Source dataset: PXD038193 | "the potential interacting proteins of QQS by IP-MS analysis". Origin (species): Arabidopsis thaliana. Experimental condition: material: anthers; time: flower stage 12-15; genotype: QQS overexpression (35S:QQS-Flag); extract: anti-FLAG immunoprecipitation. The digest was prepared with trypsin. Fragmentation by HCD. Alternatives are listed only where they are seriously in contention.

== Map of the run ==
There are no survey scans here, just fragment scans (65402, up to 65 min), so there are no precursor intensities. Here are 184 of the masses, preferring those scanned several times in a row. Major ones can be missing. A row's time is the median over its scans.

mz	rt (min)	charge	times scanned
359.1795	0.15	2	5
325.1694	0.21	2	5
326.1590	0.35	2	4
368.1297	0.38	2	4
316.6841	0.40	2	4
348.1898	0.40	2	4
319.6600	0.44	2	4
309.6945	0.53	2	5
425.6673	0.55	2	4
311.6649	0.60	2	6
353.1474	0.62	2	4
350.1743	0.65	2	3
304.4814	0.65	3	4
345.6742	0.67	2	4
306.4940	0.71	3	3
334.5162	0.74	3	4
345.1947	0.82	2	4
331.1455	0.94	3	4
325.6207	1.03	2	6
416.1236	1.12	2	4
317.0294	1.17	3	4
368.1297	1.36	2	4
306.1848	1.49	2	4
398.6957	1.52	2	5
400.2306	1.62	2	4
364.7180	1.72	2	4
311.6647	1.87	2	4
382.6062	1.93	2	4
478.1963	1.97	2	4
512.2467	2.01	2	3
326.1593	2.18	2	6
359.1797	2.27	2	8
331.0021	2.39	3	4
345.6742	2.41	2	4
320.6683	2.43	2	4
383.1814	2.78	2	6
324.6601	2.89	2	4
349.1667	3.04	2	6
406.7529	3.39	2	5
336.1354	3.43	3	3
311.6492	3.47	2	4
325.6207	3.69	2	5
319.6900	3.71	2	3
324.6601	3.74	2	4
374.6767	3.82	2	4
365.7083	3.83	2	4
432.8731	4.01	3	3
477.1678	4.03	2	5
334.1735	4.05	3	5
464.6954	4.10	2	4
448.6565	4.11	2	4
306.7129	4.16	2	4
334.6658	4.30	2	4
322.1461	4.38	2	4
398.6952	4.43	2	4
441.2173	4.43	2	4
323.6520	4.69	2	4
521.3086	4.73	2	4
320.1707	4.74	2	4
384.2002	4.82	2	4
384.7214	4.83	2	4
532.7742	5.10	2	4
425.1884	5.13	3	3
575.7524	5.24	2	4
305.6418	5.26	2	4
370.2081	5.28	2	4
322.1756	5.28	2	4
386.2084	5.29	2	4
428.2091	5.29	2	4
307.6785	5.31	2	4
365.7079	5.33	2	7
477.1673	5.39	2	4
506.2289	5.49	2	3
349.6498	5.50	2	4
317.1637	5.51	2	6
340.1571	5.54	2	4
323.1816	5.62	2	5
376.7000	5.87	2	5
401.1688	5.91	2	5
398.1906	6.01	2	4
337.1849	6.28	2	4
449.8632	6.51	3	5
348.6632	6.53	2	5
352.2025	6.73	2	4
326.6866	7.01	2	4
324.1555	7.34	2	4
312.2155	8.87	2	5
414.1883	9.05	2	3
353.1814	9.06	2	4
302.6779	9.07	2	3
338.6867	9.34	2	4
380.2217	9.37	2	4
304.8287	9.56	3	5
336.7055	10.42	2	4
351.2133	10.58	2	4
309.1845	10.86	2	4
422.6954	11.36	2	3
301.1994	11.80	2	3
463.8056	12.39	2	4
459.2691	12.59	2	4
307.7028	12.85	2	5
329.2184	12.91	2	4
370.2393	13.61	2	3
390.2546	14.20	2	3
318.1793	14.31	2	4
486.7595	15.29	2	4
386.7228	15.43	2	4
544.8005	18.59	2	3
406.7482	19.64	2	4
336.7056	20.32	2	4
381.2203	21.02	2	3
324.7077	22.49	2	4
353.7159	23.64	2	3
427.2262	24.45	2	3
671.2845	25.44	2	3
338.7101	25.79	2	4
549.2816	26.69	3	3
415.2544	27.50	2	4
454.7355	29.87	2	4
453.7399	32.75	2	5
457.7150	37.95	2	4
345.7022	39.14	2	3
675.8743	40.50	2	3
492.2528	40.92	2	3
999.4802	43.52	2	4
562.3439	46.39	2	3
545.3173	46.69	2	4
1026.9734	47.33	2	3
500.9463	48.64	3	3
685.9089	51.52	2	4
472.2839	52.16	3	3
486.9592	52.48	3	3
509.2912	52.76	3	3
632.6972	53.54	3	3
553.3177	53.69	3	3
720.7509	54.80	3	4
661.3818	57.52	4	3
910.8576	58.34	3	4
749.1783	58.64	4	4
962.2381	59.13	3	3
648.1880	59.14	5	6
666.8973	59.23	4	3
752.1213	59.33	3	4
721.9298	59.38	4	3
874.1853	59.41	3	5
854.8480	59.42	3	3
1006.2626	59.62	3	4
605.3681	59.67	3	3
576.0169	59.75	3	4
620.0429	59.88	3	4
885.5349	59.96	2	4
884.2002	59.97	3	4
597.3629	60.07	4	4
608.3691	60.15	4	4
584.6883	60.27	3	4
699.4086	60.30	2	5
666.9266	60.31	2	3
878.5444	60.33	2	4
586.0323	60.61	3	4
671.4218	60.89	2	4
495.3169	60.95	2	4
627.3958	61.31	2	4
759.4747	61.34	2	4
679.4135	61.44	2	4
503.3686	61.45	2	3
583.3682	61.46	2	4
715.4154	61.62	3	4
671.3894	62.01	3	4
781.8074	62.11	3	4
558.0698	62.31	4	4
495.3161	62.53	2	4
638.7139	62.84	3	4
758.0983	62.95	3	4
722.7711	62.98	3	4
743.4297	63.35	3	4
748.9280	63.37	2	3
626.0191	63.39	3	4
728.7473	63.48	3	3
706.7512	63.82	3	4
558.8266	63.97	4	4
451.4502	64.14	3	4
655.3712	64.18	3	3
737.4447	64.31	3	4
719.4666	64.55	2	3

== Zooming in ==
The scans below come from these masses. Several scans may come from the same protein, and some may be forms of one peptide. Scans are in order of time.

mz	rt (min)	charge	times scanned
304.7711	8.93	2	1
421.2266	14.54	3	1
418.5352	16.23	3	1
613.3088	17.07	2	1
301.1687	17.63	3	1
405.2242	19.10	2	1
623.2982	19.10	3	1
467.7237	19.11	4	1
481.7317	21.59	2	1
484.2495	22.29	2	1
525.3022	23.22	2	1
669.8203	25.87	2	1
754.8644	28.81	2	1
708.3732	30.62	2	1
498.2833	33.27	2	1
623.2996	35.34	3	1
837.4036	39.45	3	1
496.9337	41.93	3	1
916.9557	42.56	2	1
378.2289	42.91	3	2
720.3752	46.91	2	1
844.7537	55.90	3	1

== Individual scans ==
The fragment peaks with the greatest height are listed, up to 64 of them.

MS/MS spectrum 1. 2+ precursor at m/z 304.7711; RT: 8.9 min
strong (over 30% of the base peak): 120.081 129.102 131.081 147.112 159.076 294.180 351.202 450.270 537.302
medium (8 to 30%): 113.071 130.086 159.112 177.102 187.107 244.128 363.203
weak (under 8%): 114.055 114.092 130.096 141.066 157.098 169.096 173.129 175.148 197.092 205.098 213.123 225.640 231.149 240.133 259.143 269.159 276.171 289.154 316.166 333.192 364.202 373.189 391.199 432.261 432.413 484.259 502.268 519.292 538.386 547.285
Likeliest peptide: no confident match

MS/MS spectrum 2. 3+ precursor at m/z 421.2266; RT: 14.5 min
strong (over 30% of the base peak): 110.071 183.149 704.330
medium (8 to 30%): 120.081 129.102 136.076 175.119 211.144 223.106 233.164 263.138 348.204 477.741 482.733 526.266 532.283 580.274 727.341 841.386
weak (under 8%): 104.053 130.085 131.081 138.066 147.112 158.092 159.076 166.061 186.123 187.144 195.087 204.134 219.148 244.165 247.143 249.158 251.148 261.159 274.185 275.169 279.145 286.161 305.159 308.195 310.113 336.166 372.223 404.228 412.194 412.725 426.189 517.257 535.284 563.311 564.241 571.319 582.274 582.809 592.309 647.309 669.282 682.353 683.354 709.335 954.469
Likeliest peptide: PLPIHGDGSNVR
Reliability: 0.99
From: Trifunctional UDP-glucose 4,6-dehydratase/UDP-4-keto-6-deoxy-D-glucose 3,5-epimerase/UDP-4-keto-L-rhamnose-reductase RHM2 (RHM2, Q9LPG6) (or a close relative)
Assignments: 183.15 [a2], 110.07 [immonium H], 704.33 [y7], 211.14 [b2], 175.12 [y1], 841.39 [y8], 526.27 [y10++], 532.28 [y5], 348.20 [internal PIH], 477.74 [y9++], 647.31 [y6], 582.81 [y11++], 412.19 [y8-H2O++], 158.09 [y1-NH3], 195.09 [internal HG], 251.15 [internal IH], 517.26 [y10-H2O++], 954.47 [y9], 310.11 [internal HGD], 308.20 [b3], 274.19 [y2]

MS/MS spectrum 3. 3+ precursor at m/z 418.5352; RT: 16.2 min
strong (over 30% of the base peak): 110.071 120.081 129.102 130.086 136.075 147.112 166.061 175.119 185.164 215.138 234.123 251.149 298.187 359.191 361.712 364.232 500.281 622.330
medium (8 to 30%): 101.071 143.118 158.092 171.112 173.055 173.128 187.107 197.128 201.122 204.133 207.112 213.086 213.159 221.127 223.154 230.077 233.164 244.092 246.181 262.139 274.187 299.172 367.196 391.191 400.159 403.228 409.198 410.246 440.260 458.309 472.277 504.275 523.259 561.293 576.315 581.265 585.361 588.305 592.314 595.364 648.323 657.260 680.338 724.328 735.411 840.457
Likeliest peptide: DFHEQPPEVR
Reliability: 0.99
From: a variant or close relative of 1-aminocyclopropane-1-carboxylate oxidase homolog 3 (At1g06650, Q8H1S4)
Assignments: 110.07 [immonium H], 175.12 [y1], 120.08 [immonium F], 500.28 [y4], 274.19 [y2], 299.17 [y5++], 657.26 [b5], 158.09 [y1-NH3], 101.07 [immonium Q], 403.23 [y3], 400.16 [b3]

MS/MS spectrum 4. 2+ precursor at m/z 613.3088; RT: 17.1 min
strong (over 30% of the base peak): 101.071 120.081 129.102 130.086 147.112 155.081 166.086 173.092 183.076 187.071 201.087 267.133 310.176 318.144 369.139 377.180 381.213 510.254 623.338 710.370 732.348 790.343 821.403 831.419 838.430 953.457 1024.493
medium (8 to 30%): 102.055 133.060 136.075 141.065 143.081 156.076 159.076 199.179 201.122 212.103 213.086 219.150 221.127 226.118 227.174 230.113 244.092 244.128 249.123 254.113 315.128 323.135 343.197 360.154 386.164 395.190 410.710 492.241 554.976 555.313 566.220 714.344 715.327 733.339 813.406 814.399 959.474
Likeliest peptide: KDVSSNTVQTF
Reliability: 0.99
From: Trifunctional UDP-glucose 4,6-dehydratase/UDP-4-keto-6-deoxy-D-glucose 3,5-epimerase/UDP-4-keto-L-rhamnose-reductase RHM2 (RHM2, Q9LPG6)
Assignments: 166.09 [y1], 120.08 [immonium F], 267.13 [y2], 101.07 [immonium Q], 732.35 [b7], 831.42 [b8], 377.18 [y3-H2O], 226.12 [b2-H2O], 959.47 [b9], 249.12 [y2-H2O], 714.34 [b7-H2O], 715.33 [b7-NH3], 395.19 [y3], 813.41 [b8-H2O], 244.13 [b2], 343.20 [b3]

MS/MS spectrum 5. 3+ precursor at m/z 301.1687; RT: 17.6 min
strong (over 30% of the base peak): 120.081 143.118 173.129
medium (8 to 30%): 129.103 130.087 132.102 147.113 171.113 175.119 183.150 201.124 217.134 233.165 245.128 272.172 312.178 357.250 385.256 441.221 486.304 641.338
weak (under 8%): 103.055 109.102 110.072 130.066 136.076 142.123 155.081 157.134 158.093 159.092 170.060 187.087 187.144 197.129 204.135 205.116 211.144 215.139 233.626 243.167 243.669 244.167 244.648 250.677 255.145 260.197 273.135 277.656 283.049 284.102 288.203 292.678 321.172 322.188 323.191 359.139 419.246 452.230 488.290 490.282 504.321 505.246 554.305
Likeliest peptide: FISLEHR
Reliability: 0.99
From: 1-aminocyclopropane-1-carboxylate oxidase homolog 3 (At1g06650, Q8H1S4)
Assignments: 120.08 [immonium F], 175.12 [y1], 441.22 [y3], 312.18 [y2], 641.34 [y5], 233.17 [a2], 321.17 [y5++], 110.07 [immonium H], 554.31 [y4], 158.09 [y1-NH3], 277.66 [y4++]

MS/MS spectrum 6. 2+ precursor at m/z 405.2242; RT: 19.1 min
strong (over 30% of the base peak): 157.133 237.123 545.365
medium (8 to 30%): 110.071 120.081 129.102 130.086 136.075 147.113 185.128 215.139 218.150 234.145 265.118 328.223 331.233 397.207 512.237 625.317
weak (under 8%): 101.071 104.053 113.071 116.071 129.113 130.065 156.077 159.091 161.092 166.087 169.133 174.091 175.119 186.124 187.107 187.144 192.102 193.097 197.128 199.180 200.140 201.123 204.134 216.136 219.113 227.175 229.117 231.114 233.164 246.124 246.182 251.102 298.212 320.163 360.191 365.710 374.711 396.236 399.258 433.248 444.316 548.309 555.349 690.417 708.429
Likeliest peptide: ALLDYSK
Reliability: 0.95
From: Vacuolar sorting protein 18 (VPS18, F4IDS7)
Assignments: 157.13 [a2], 136.08 [immonium Y], 147.11 [y1], 129.10 [y1-H2O], 625.32 [y5], 130.09 [y1-NH3], 185.13 [b2], 512.24 [y4], 234.15 [y2], 397.21 [y3], 216.14 [y2-H2O], 298.21 [b3]

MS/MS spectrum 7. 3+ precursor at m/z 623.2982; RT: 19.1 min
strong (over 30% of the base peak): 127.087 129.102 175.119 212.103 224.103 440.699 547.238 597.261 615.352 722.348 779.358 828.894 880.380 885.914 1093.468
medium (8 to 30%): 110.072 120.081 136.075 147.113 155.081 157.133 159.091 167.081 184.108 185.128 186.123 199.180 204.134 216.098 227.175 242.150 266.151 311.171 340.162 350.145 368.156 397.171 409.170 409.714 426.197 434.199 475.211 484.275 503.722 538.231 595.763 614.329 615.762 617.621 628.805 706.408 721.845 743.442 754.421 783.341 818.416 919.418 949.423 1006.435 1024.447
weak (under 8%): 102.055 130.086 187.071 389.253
Likeliest peptide: PNVDWC[+57.0215]ESHKPETIR
Reliability: 0.99
From: Trifunctional UDP-glucose 4,6-dehydratase/UDP-4-keto-6-deoxy-D-glucose 3,5-epimerase/UDP-4-keto-L-rhamnose-reductase RHM2 (RHM2, Q9LPG6)
Assignments: 212.10 [b2], 175.12 [y1], 779.36 [y12++], 885.91 [y14++], 828.89 [y13++], 722.35 [y11++ 13C], 721.85 [y11++], 110.07 [immonium H], 311.17 [b3], 743.44 [y6], 184.11 [a2], 628.81 [y10++], 159.09 [immonium W], 617.62 [parent-NH3+++], 426.20 [b4], 186.12 [y3-H2O++], 409.17 [b4-NH3], 389.25 [y3], 102.06 [immonium E]

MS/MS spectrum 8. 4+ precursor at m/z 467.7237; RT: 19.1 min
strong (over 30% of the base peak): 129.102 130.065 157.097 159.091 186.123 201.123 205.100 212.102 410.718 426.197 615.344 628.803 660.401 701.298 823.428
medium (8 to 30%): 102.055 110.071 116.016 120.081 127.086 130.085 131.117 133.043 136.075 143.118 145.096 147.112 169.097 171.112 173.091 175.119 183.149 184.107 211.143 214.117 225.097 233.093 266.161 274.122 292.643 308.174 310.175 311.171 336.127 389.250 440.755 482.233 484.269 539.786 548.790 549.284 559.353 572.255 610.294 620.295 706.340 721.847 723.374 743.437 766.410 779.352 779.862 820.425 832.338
The same neutral mass as scan 7, in a different charge state and at about the same time. Recurring here: scan 7's b3, b4, y1, y3, y6, y10++, y11++ and y12++.
Likeliest peptide: PNVDWC[+57.0215]ESHKPETIR
Reliability: 0.99
From: Trifunctional UDP-glucose 4,6-dehydratase/UDP-4-keto-6-deoxy-D-glucose 3,5-epimerase/UDP-4-keto-L-rhamnose-reductase RHM2 (RHM2, Q9LPG6)
Assignments: 615.34 [y5], 159.09 [immonium W], 426.20 [b4], 212.10 [b2], 186.12 [y3-H2O++], 628.80 [y10++], 133.04 [immonium C(cam)], 110.07 [immonium H], 484.27 [y8++], 175.12 [y1], 779.35 [y12++], 440.76 [y7++], 743.44 [y6], 389.25 [y3], 548.79 [y9++], 539.79 [y9-H2O++], 102.06 [immonium E], 311.17 [b3], 721.85 [y11++], 620.30 [y10-NH3++], 184.11 [a2], 482.23 [internal ESHK], 308.17 [y5++]

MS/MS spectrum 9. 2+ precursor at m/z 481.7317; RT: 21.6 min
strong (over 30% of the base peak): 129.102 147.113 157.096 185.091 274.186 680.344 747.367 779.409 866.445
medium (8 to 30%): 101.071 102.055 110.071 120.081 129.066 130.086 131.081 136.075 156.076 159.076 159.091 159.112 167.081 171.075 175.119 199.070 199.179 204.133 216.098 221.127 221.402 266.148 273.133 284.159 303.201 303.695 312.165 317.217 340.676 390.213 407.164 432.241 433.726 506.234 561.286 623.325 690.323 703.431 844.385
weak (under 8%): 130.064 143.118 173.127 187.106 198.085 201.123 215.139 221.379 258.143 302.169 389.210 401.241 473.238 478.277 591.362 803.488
Likeliest peptide: TNWEDGLK
Reliability: 0.99
From: Trifunctional UDP-glucose 4,6-dehydratase/UDP-4-keto-6-deoxy-D-glucose 3,5-epimerase/UDP-4-keto-L-rhamnose-reductase RHM2 (RHM2, Q9LPG6)
Assignments: 129.10 [y1-H2O], 147.11 [y1], 747.37 [y6], 216.10 [b2], 130.09 [y1-NH3], 561.29 [y5], 159.09 [immonium W], 317.22 [y3], 432.24 [y4], 844.39 [y7-NH3], 102.06 [immonium E], 199.07 [b2-NH3], 198.09 [b2-H2O]

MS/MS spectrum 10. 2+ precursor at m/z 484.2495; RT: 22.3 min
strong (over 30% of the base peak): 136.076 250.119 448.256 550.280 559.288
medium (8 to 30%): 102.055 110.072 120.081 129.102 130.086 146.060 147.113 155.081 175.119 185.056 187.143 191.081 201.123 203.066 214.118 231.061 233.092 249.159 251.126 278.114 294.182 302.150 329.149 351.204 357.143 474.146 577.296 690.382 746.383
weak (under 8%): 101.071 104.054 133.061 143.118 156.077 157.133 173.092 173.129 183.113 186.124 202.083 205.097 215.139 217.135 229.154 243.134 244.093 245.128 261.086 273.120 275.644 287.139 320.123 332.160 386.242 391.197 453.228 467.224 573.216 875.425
Likeliest peptide: NYIEPGFK
Reliability: 0.99
From: Trifunctional UDP-glucose 4,6-dehydratase/UDP-4-keto-6-deoxy-D-glucose 3,5-epimerase/UDP-4-keto-L-rhamnose-reductase RHM2 (RHM2, Q9LPG6)
Assignments: 448.26 [y4], 136.08 [immonium Y], 250.12 [a2], 559.29 [y5-H2O], 690.38 [y6], 120.08 [immonium F], 129.10 [y1-H2O], 577.30 [y5], 147.11 [y1], 278.11 [b2], 155.08 [internal PG], 102.06 [immonium E], 130.09 [y1-NH3], 351.20 [y3], 302.15 [internal PGF], 294.18 [y2], 261.09 [b2-NH3], 215.14 [internal IE-CO], 205.10 [internal GF], 243.13 [internal IE], 391.20 [b3]

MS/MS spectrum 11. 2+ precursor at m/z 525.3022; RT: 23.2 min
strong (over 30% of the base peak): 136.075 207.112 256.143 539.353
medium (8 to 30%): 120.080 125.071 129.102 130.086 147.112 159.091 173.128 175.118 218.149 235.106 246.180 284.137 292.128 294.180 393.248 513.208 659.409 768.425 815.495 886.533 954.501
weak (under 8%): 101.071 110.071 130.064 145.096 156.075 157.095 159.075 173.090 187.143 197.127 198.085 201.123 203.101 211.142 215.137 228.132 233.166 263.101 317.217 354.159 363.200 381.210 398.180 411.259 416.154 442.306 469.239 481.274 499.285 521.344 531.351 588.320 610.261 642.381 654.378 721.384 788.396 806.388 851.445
Likeliest peptide: YAGVQTLVAK
Reliability: 0.99
From: Endoglucanase 6 (At1g64390, Q42059) (or a close relative)
Assignments: 136.08 [immonium Y], 207.11 [a2], 235.11 [b2], 129.10 [y1-H2O], 147.11 [y1], 815.50 [y8], 130.09 [y1-NH3], 292.13 [b3], 659.41 [y6], 886.53 [y9], 218.15 [y2], 201.12 [y2-NH3], 531.35 [y5], 101.07 [immonium Q], 317.22 [y3], 642.38 [y6-NH3], 228.13 [internal AGV]

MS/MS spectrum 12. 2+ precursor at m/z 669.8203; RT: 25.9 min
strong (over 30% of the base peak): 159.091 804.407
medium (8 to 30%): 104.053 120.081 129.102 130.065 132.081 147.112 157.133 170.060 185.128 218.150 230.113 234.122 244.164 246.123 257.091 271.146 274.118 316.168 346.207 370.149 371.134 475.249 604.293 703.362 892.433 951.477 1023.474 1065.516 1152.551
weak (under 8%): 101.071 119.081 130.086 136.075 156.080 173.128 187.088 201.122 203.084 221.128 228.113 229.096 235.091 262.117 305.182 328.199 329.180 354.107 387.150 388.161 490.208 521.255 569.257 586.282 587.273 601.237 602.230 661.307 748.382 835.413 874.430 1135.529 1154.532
Likeliest peptide: WSNFTVEEQAK
Reliability: 0.99
From: Trifunctional UDP-glucose 4,6-dehydratase/UDP-4-keto-6-deoxy-D-glucose 3,5-epimerase/UDP-4-keto-L-rhamnose-reductase RHM2 (RHM2, Q9LPG6)
Assignments: 159.09 [immonium W], 804.41 [y7], 604.29 [y5], 703.36 [y6], 1152.55 [y10], 1065.52 [y9], 274.12 [b2], 951.48 [y8], 120.08 [immonium F], 475.25 [y4], 147.11 [y1], 346.21 [y3], 371.13 [b3-NH3], 129.10 [y1-H2O], 246.12 [a2], 234.12 [internal NF-CO], 218.15 [y2], 370.15 [b3-H2O], 388.16 [b3], 130.09 [y1-NH3], 262.12 [internal NF], 329.18 [y3-NH3], 586.28 [y5-H2O], 201.12 [y2-NH3], 328.20 [y3-H2O], 661.31 [parent-NH3++], 1135.53 [y10-NH3], 387.15 [internal EEQ], 101.07 [immonium Q]

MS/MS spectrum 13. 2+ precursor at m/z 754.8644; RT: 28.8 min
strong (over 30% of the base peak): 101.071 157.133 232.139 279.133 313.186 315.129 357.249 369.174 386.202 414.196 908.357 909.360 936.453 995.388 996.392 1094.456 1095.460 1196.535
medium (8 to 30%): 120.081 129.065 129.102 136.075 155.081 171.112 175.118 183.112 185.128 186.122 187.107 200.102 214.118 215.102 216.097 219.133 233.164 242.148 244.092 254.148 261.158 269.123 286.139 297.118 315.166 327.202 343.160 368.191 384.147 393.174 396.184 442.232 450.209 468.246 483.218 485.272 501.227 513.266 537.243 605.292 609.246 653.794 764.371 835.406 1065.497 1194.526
Likeliest peptide: ALQMETANISSGMR
Reliability: 0.99
From: Vacuolar sorting protein 18 (VPS18, F4IDS7)
Assignments: 101.07 [immonium Q], 313.19 [b3], 157.13 [a2], 936.45 [y9], 1196.54 [y11], 1065.50 [y10], 537.24 [y5], 185.13 [b2], 175.12 [y1], 835.41 [y8], 764.37 [y7], 653.79 [y12-H2O++], 450.21 [y4]
Likely co-fragmented peptide: AGADVVSPSDMMDGR, charge 2, m/z 754.33; its peaks: 129.07 [b2], 200.10 [b3], 232.14 [y2], 315.13 [b4], 414.20 [b5], 513.27 [b6], 609.25 [y5], 908.36 [y8], 995.39 [y9], 1094.46 [y10]

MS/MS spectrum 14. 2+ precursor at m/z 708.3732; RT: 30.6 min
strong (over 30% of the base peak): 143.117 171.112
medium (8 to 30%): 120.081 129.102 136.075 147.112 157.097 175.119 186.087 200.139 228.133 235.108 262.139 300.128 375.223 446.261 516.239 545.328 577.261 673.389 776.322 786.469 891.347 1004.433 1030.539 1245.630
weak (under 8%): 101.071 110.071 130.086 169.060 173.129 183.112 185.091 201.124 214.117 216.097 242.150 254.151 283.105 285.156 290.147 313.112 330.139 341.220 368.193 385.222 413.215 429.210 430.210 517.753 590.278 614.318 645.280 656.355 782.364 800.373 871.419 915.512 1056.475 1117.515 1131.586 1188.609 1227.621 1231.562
Likeliest peptide: AVGGTDELQVAIDK
Reliability: 0.99
From: Cytochrome oxidase assembly protein (At2g43780, A0A1P8AZ61)
Assignments: 143.12 [a2], 171.11 [b2], 262.14 [y2], 1245.63 [y12], 446.26 [y4], 228.13 [b3], 545.33 [y5], 147.11 [y1], 129.10 [y1-H2O], 375.22 [y3], 673.39 [y6], 200.14 [a3], 1030.54 [y9], 786.47 [y7], 157.10 [internal VG], 915.51 [y8], 214.12 [internal VGG], 216.10 [internal GGT], 130.09 [y1-NH3], 101.07 [immonium Q], 1188.61 [y11], 614.32 [y12-H2O++], 368.19 [b5-H2O], 1227.62 [y12-H2O], 385.22 [y7-NH3++], 341.22 [internal LQV], 1131.59 [y10], 871.42 [b9], 656.36 [y6-NH3], 285.16 [b4], 242.15 [internal LQ]
Likely co-fragmented peptide: GQNLLDMEPEDR, charge 2, m/z 708.82; its peaks: 175.12 [y1], 186.09 [b2], 290.15 [y2], 300.13 [b3], 413.22 [b4], 516.24 [y4], 645.28 [y5], 776.32 [y6], 891.35 [y7], 1004.43 [y8], 1117.52 [y9], 1231.56 [y10]

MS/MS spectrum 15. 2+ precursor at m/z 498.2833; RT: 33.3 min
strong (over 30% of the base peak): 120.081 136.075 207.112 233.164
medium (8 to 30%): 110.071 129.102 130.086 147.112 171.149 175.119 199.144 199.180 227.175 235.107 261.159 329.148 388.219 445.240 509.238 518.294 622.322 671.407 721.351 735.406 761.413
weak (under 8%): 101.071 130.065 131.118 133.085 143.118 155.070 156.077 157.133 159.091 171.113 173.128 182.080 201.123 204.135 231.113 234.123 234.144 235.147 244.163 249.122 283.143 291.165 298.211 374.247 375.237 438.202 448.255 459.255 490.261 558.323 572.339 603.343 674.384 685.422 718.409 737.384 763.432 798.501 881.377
Likeliest peptide: FILLAM[+15.9949]SGK
Reliability: 0.99
From: Trifunctional UDP-glucose 4,6-dehydratase/UDP-4-keto-6-deoxy-D-glucose 3,5-epimerase/UDP-4-keto-L-rhamnose-reductase RHM2 (RHM2, Q9LPG6)
Assignments: 120.08 [immonium F], 233.16 [a2], 735.41 [y7], 261.16 [b2], 671.41 [y7-CH4SO], 147.11 [y1], 622.32 [y6], 129.10 [y1-H2O], 509.24 [y5], 199.18 [internal IL-CO], 130.09 [y1-NH3], 445.24 [y5-CH4SO], 227.18 [internal IL], 558.32 [y6-CH4SO], 291.17 [y3], 438.20 [y4], 374.25 [b3], 298.21 [internal LLA], 204.14 [y2]

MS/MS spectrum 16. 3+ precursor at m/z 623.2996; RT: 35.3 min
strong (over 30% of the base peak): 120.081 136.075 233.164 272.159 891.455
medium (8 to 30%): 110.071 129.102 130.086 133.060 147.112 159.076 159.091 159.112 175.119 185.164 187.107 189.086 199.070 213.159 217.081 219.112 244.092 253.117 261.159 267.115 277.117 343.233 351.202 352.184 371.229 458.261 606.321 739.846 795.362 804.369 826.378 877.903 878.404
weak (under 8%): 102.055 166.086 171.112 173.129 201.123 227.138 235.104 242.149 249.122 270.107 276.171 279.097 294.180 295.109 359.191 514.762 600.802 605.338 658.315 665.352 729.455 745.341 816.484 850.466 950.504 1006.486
Likeliest peptide: IFEYDATHPEGSGIGFK
Reliability: 0.99
From: Trifunctional UDP-glucose 4,6-dehydratase/UDP-4-keto-6-deoxy-D-glucose 3,5-epimerase/UDP-4-keto-L-rhamnose-reductase RHM2 (RHM2, Q9LPG6)
Assignments: 120.08 [immonium F], 233.16 [a2], 136.08 [immonium Y], 891.46 [y9], 147.11 [y1], 804.37 [y15++], 129.10 [y1-H2O], 261.16 [b2], 110.07 [immonium H], 739.85 [y14++], 878.40 [y16++ 13C], 130.09 [y1-NH3], 351.20 [y3], 877.90 [y16++], 795.36 [y15-H2O++], 658.32 [y13++], 600.80 [y12++], 102.06 [immonium E], 294.18 [y2], 276.17 [y2-H2O], 514.76 [y10++]

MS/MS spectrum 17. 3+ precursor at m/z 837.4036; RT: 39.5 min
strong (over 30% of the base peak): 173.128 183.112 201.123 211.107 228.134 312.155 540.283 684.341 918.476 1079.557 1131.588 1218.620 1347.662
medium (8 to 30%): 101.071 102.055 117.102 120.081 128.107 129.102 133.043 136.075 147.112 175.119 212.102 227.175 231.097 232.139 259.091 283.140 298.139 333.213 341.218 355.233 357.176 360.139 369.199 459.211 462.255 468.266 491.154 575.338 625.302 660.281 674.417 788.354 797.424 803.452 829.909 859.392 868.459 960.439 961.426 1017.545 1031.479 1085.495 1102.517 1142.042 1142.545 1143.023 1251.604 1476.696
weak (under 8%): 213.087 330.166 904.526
Likeliest peptide: VQLDSIC[+57.0215]SNELGDPNAISEVHGR
Reliability: 0.99
From: Translation initiation factor eIF2B subunit delta (At5g38640, A0A654G655)
Assignments: 228.13 [b2], 1079.56 [y10], 684.34 [y6], 540.28 [y10++], 312.16 [internal ISE-H2O], 211.11 [b2-NH3], 1347.66 [y13-NH3], 232.14 [y2], 369.20 [y3], 1476.70 [y14-NH3], 1251.60 [y12], 797.42 [y7], 175.12 [y1], 1142.55 [y21++ 13C], 468.27 [y4], 283.14 [internal PNA], 341.22 [b3], 102.06 [immonium E], 868.46 [y8], 1085.50 [y20++], 101.07 [immonium Q], 1142.04 [y21++], 357.18 [internal QLD], 491.15 [internal C[+57.0215]SNE], 133.04 [immonium C(cam)], 330.17 [internal ISE]

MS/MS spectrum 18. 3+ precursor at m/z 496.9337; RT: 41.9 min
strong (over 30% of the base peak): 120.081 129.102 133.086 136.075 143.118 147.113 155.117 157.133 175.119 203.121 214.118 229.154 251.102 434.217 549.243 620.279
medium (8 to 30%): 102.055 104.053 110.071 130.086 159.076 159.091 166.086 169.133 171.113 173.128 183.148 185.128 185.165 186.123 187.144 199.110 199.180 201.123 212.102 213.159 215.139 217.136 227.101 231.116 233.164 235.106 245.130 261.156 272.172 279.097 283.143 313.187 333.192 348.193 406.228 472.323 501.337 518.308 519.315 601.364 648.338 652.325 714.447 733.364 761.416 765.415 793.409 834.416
Likeliest peptide: VNVAGTLTLADVC[+57.0215]R
Reliability: 0.99
From: Trifunctional UDP-glucose 4,6-dehydratase/UDP-4-keto-6-deoxy-D-glucose 3,5-epimerase/UDP-4-keto-L-rhamnose-reductase RHM2 (RHM2, Q9LPG6) (or a close relative)
Assignments: 620.28 [y5], 549.24 [y4], 175.12 [y1], 434.22 [y3], 214.12 [b2], 733.36 [y6], 186.12 [a2], 834.42 [y7], 313.19 [b3]

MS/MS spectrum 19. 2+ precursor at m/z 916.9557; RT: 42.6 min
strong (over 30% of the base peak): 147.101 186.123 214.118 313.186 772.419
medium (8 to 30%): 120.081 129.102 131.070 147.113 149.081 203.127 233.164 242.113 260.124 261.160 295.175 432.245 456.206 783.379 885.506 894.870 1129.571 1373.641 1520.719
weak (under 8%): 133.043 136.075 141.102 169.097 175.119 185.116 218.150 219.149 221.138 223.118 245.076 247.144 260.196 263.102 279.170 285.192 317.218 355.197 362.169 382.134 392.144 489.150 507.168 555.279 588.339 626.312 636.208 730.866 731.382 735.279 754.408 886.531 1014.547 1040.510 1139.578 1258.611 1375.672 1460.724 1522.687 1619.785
Likeliest peptide: NVVFDEDEIPSGVDVAK
Reliability: 0.90
From: Plastocyanin major isoform, chloroplastic (DRT112, P42699)
Assignments: 214.12 [b2], 772.42 [y8], 186.12 [a2], 313.19 [b3], 1520.72 [y14], 120.08 [immonium F], 432.25 [y4], 885.51 [y9], 456.21 [internal PSGVD], 1373.64 [y13], 129.10 [y1-H2O], 242.11 [internal PSG], 1129.57 [y11], 147.11 [y1], 295.18 [b3-H2O], 218.15 [y2], 219.15 [internal VF-CO], 555.28 [internal PSGVDV], 1258.61 [y12], 362.17 [internal VFD], 355.20 [internal IPSG], 754.41 [y8-H2O], 489.15 [internal DEDE], 245.08 [internal DE], 588.34 [y6], 1619.79 [y15], 1014.55 [y10], 317.22 [y3], 285.19 [a3], 247.14 [internal VF], 507.17 [internal FDED], 392.14 [internal FDE], 263.10 [internal FD]

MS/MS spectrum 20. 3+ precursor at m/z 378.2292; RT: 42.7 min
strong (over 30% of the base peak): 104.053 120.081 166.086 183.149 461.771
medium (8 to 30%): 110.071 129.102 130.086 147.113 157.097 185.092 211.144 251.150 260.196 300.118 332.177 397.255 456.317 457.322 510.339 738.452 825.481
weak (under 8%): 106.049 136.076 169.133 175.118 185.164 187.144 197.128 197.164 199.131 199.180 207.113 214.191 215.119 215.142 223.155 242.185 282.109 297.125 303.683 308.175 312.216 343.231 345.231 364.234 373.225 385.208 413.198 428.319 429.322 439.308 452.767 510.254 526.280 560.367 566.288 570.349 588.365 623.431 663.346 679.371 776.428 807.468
Likeliest peptide: PLPSDLLHLK
Reliability: 0.99
From: 1-aminocyclopropane-1-carboxylate oxidase homolog 3 (At1g06650, Q8H1S4) (or a close relative)
Assignments: 183.15 [a2], 461.77 [y8++], 825.48 [y7], 300.12 [internal PSD], 211.14 [b2], 129.10 [y1-H2O], 110.07 [immonium H], 397.26 [y3], 147.11 [y1], 260.20 [y2], 738.45 [y6], 510.34 [y4], 130.09 [y1-NH3], 364.23 [internal LLH], 242.19 [y2-H2O], 663.35 [internal PSDLLH], 510.25 [b5], 282.11 [internal PSD-H2O], 312.22 [y5++], 452.77 [y8-H2O++], 807.47 [y7-H2O], 199.13 [y3++]

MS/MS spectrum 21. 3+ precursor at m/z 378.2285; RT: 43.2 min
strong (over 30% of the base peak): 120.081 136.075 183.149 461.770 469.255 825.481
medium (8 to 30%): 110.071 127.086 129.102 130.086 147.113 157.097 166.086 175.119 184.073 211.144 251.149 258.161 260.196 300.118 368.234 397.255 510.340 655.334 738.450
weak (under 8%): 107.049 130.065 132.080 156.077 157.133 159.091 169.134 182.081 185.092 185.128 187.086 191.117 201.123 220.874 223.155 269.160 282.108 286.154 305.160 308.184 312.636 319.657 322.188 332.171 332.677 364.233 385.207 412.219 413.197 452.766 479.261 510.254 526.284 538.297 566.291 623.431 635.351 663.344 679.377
The same precursor as scan 20. Shared peaks include scan 20's b5, y1, y2, y3, y4, y6, y7 and y8++.
Likeliest peptide: PLPSDLLHLK
Reliability: 0.99
From: 1-aminocyclopropane-1-carboxylate oxidase homolog 3 (At1g06650, Q8H1S4) (or a close relative)
Assignments: 183.15 [a2], 825.48 [y7], 461.77 [y8++], 211.14 [b2], 300.12 [internal PSD], 147.11 [y1], 110.07 [immonium H], 397.26 [y3], 129.10 [y1-H2O], 738.45 [y6], 260.20 [y2], 510.34 [y4], 130.09 [y1-NH3], 663.34 [internal PSDLLH], 510.25 [b5], 364.23 [internal LLH], 308.18 [y8+++], 526.28 [internal PSDLL], 282.11 [internal PSD-H2O], 452.77 [y8-H2O++], 479.26 [internal DLLH]

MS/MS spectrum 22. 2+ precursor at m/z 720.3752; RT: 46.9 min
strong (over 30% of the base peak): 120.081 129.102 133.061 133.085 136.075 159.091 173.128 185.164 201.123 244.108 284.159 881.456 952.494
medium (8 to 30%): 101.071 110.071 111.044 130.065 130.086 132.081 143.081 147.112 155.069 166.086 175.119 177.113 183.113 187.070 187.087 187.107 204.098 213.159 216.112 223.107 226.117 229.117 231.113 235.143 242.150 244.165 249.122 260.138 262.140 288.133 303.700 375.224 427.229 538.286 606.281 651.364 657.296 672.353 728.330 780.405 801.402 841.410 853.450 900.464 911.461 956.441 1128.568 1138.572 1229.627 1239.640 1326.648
Likeliest peptide: ISTWATELYLDK
Reliability: 0.99
From: Vacuolar sorting protein 18 (VPS18, F4IDS7)
Assignments: 159.09 [immonium W], 952.49 [y8], 201.12 [b2], 136.08 [immonium Y], 129.10 [y1-H2O], 173.13 [a2], 881.46 [y7], 284.16 [b3-H2O], 538.29 [y4], 1138.57 [y9], 147.11 [y1], 262.14 [y2], 183.11 [b2-H2O], 375.22 [y3], 1239.64 [y10], 1326.65 [y11], 780.41 [y6], 651.36 [y5], 130.09 [y1-NH3]

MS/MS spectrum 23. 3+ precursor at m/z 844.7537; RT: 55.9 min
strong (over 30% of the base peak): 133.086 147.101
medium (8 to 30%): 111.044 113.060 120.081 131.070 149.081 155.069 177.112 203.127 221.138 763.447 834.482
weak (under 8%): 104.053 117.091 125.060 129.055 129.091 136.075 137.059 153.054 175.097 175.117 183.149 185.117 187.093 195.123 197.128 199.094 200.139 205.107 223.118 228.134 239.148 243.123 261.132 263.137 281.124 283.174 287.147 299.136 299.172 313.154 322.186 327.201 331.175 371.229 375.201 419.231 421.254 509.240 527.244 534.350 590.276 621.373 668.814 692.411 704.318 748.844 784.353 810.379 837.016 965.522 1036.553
Likeliest peptide: IDPSNPGSDLAGETAAAMAAASIVFR
Reliability: 0.90
From: Endoglucanase 6 (At1g64390, Q42059)
Assignments: 120.08 [immonium F], 763.45 [y7], 834.48 [y8], 527.24 [b5], 965.52 [y9], 692.41 [y6], 621.37 [y5], 1036.55 [y10], 175.12 [y1], 322.19 [y2], 104.05 [immonium M], 421.25 [y3], 534.35 [y4], 509.24 [b5-H2O]

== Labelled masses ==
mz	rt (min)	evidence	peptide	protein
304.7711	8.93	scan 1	no label	-
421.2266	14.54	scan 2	PLPIHGDGSNVR	RHM2 (or a close relative)
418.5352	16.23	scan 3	DFHEQPPEVR	a variant or close relative of At1g06650
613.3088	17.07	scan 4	KDVSSNTVQTF	RHM2
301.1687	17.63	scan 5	FISLEHR	At1g06650
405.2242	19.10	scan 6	ALLDYSK	VPS18
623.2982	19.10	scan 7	PNVDWC[+57.0215]ESHKPETIR	RHM2
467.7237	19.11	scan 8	PNVDWC[+57.0215]ESHKPETIR	RHM2
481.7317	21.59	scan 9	TNWEDGLK	RHM2
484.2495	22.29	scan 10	NYIEPGFK	RHM2
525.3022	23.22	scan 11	YAGVQTLVAK	At1g64390 (or a close relative)
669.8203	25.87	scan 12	WSNFTVEEQAK	RHM2
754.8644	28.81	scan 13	ALQMETANISSGMR	VPS18
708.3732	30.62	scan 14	AVGGTDELQVAIDK	Cytochrome oxidase assembly protein (A0A1P8AZ61)
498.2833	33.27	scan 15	FILLAM[+15.9949]SGK	RHM2
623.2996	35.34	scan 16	IFEYDATHPEGSGIGFK	RHM2
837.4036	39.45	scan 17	VQLDSIC[+57.0215]SNELGDPNAISEVHGR	Translation initiation factor eIF2B subunit delta (A0A654G655)
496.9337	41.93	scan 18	VNVAGTLTLADVC[+57.0215]R	RHM2 (or a close relative)
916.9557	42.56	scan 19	NVVFDEDEIPSGVDVAK	DRT112
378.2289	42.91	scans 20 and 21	PLPSDLLHLK	At1g06650 (or a close relative)
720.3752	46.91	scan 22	ISTWATELYLDK	VPS18
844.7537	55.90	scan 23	IDPSNPGSDLAGETAAAMAAASIVFR	At1g64390

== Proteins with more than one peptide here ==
- Scans 2, 4, 7, 8, 9, 10, 12, 15, 16 and 18: 9 peptides of Trifunctional UDP-glucose 4,6-dehydratase/UDP-4-keto-6-deoxy-D-glucose 3,5-epimerase/UDP-4-keto-L-rhamnose-reductase RHM2 (RHM2, Q9LPG6). These scans cover residues 205-225, 308-315, 357-367, 444-472, 486-502 and 608-626 of its 667 residues. 2 of the peptides could also come from a close relative.
- Scans 3, 5, 20 and 21: 3 peptides of 1-aminocyclopropane-1-carboxylate oxidase homolog 3 (At1g06650, Q8H1S4) or of its close relatives.
- Scans 6, 13 and 22: 3 peptides of Vacuolar sorting protein 18 (VPS18, F4IDS7). These scans cover residues 170-183, 274-280 and 461-472 of its 988 residues.
- Scans 11 and 23: 2 peptides of Endoglucanase 6 (At1g64390, Q42059). These scans cover residues 163-188 and 280-289 of its 620 residues. 1 of the peptides could also come from a close relative.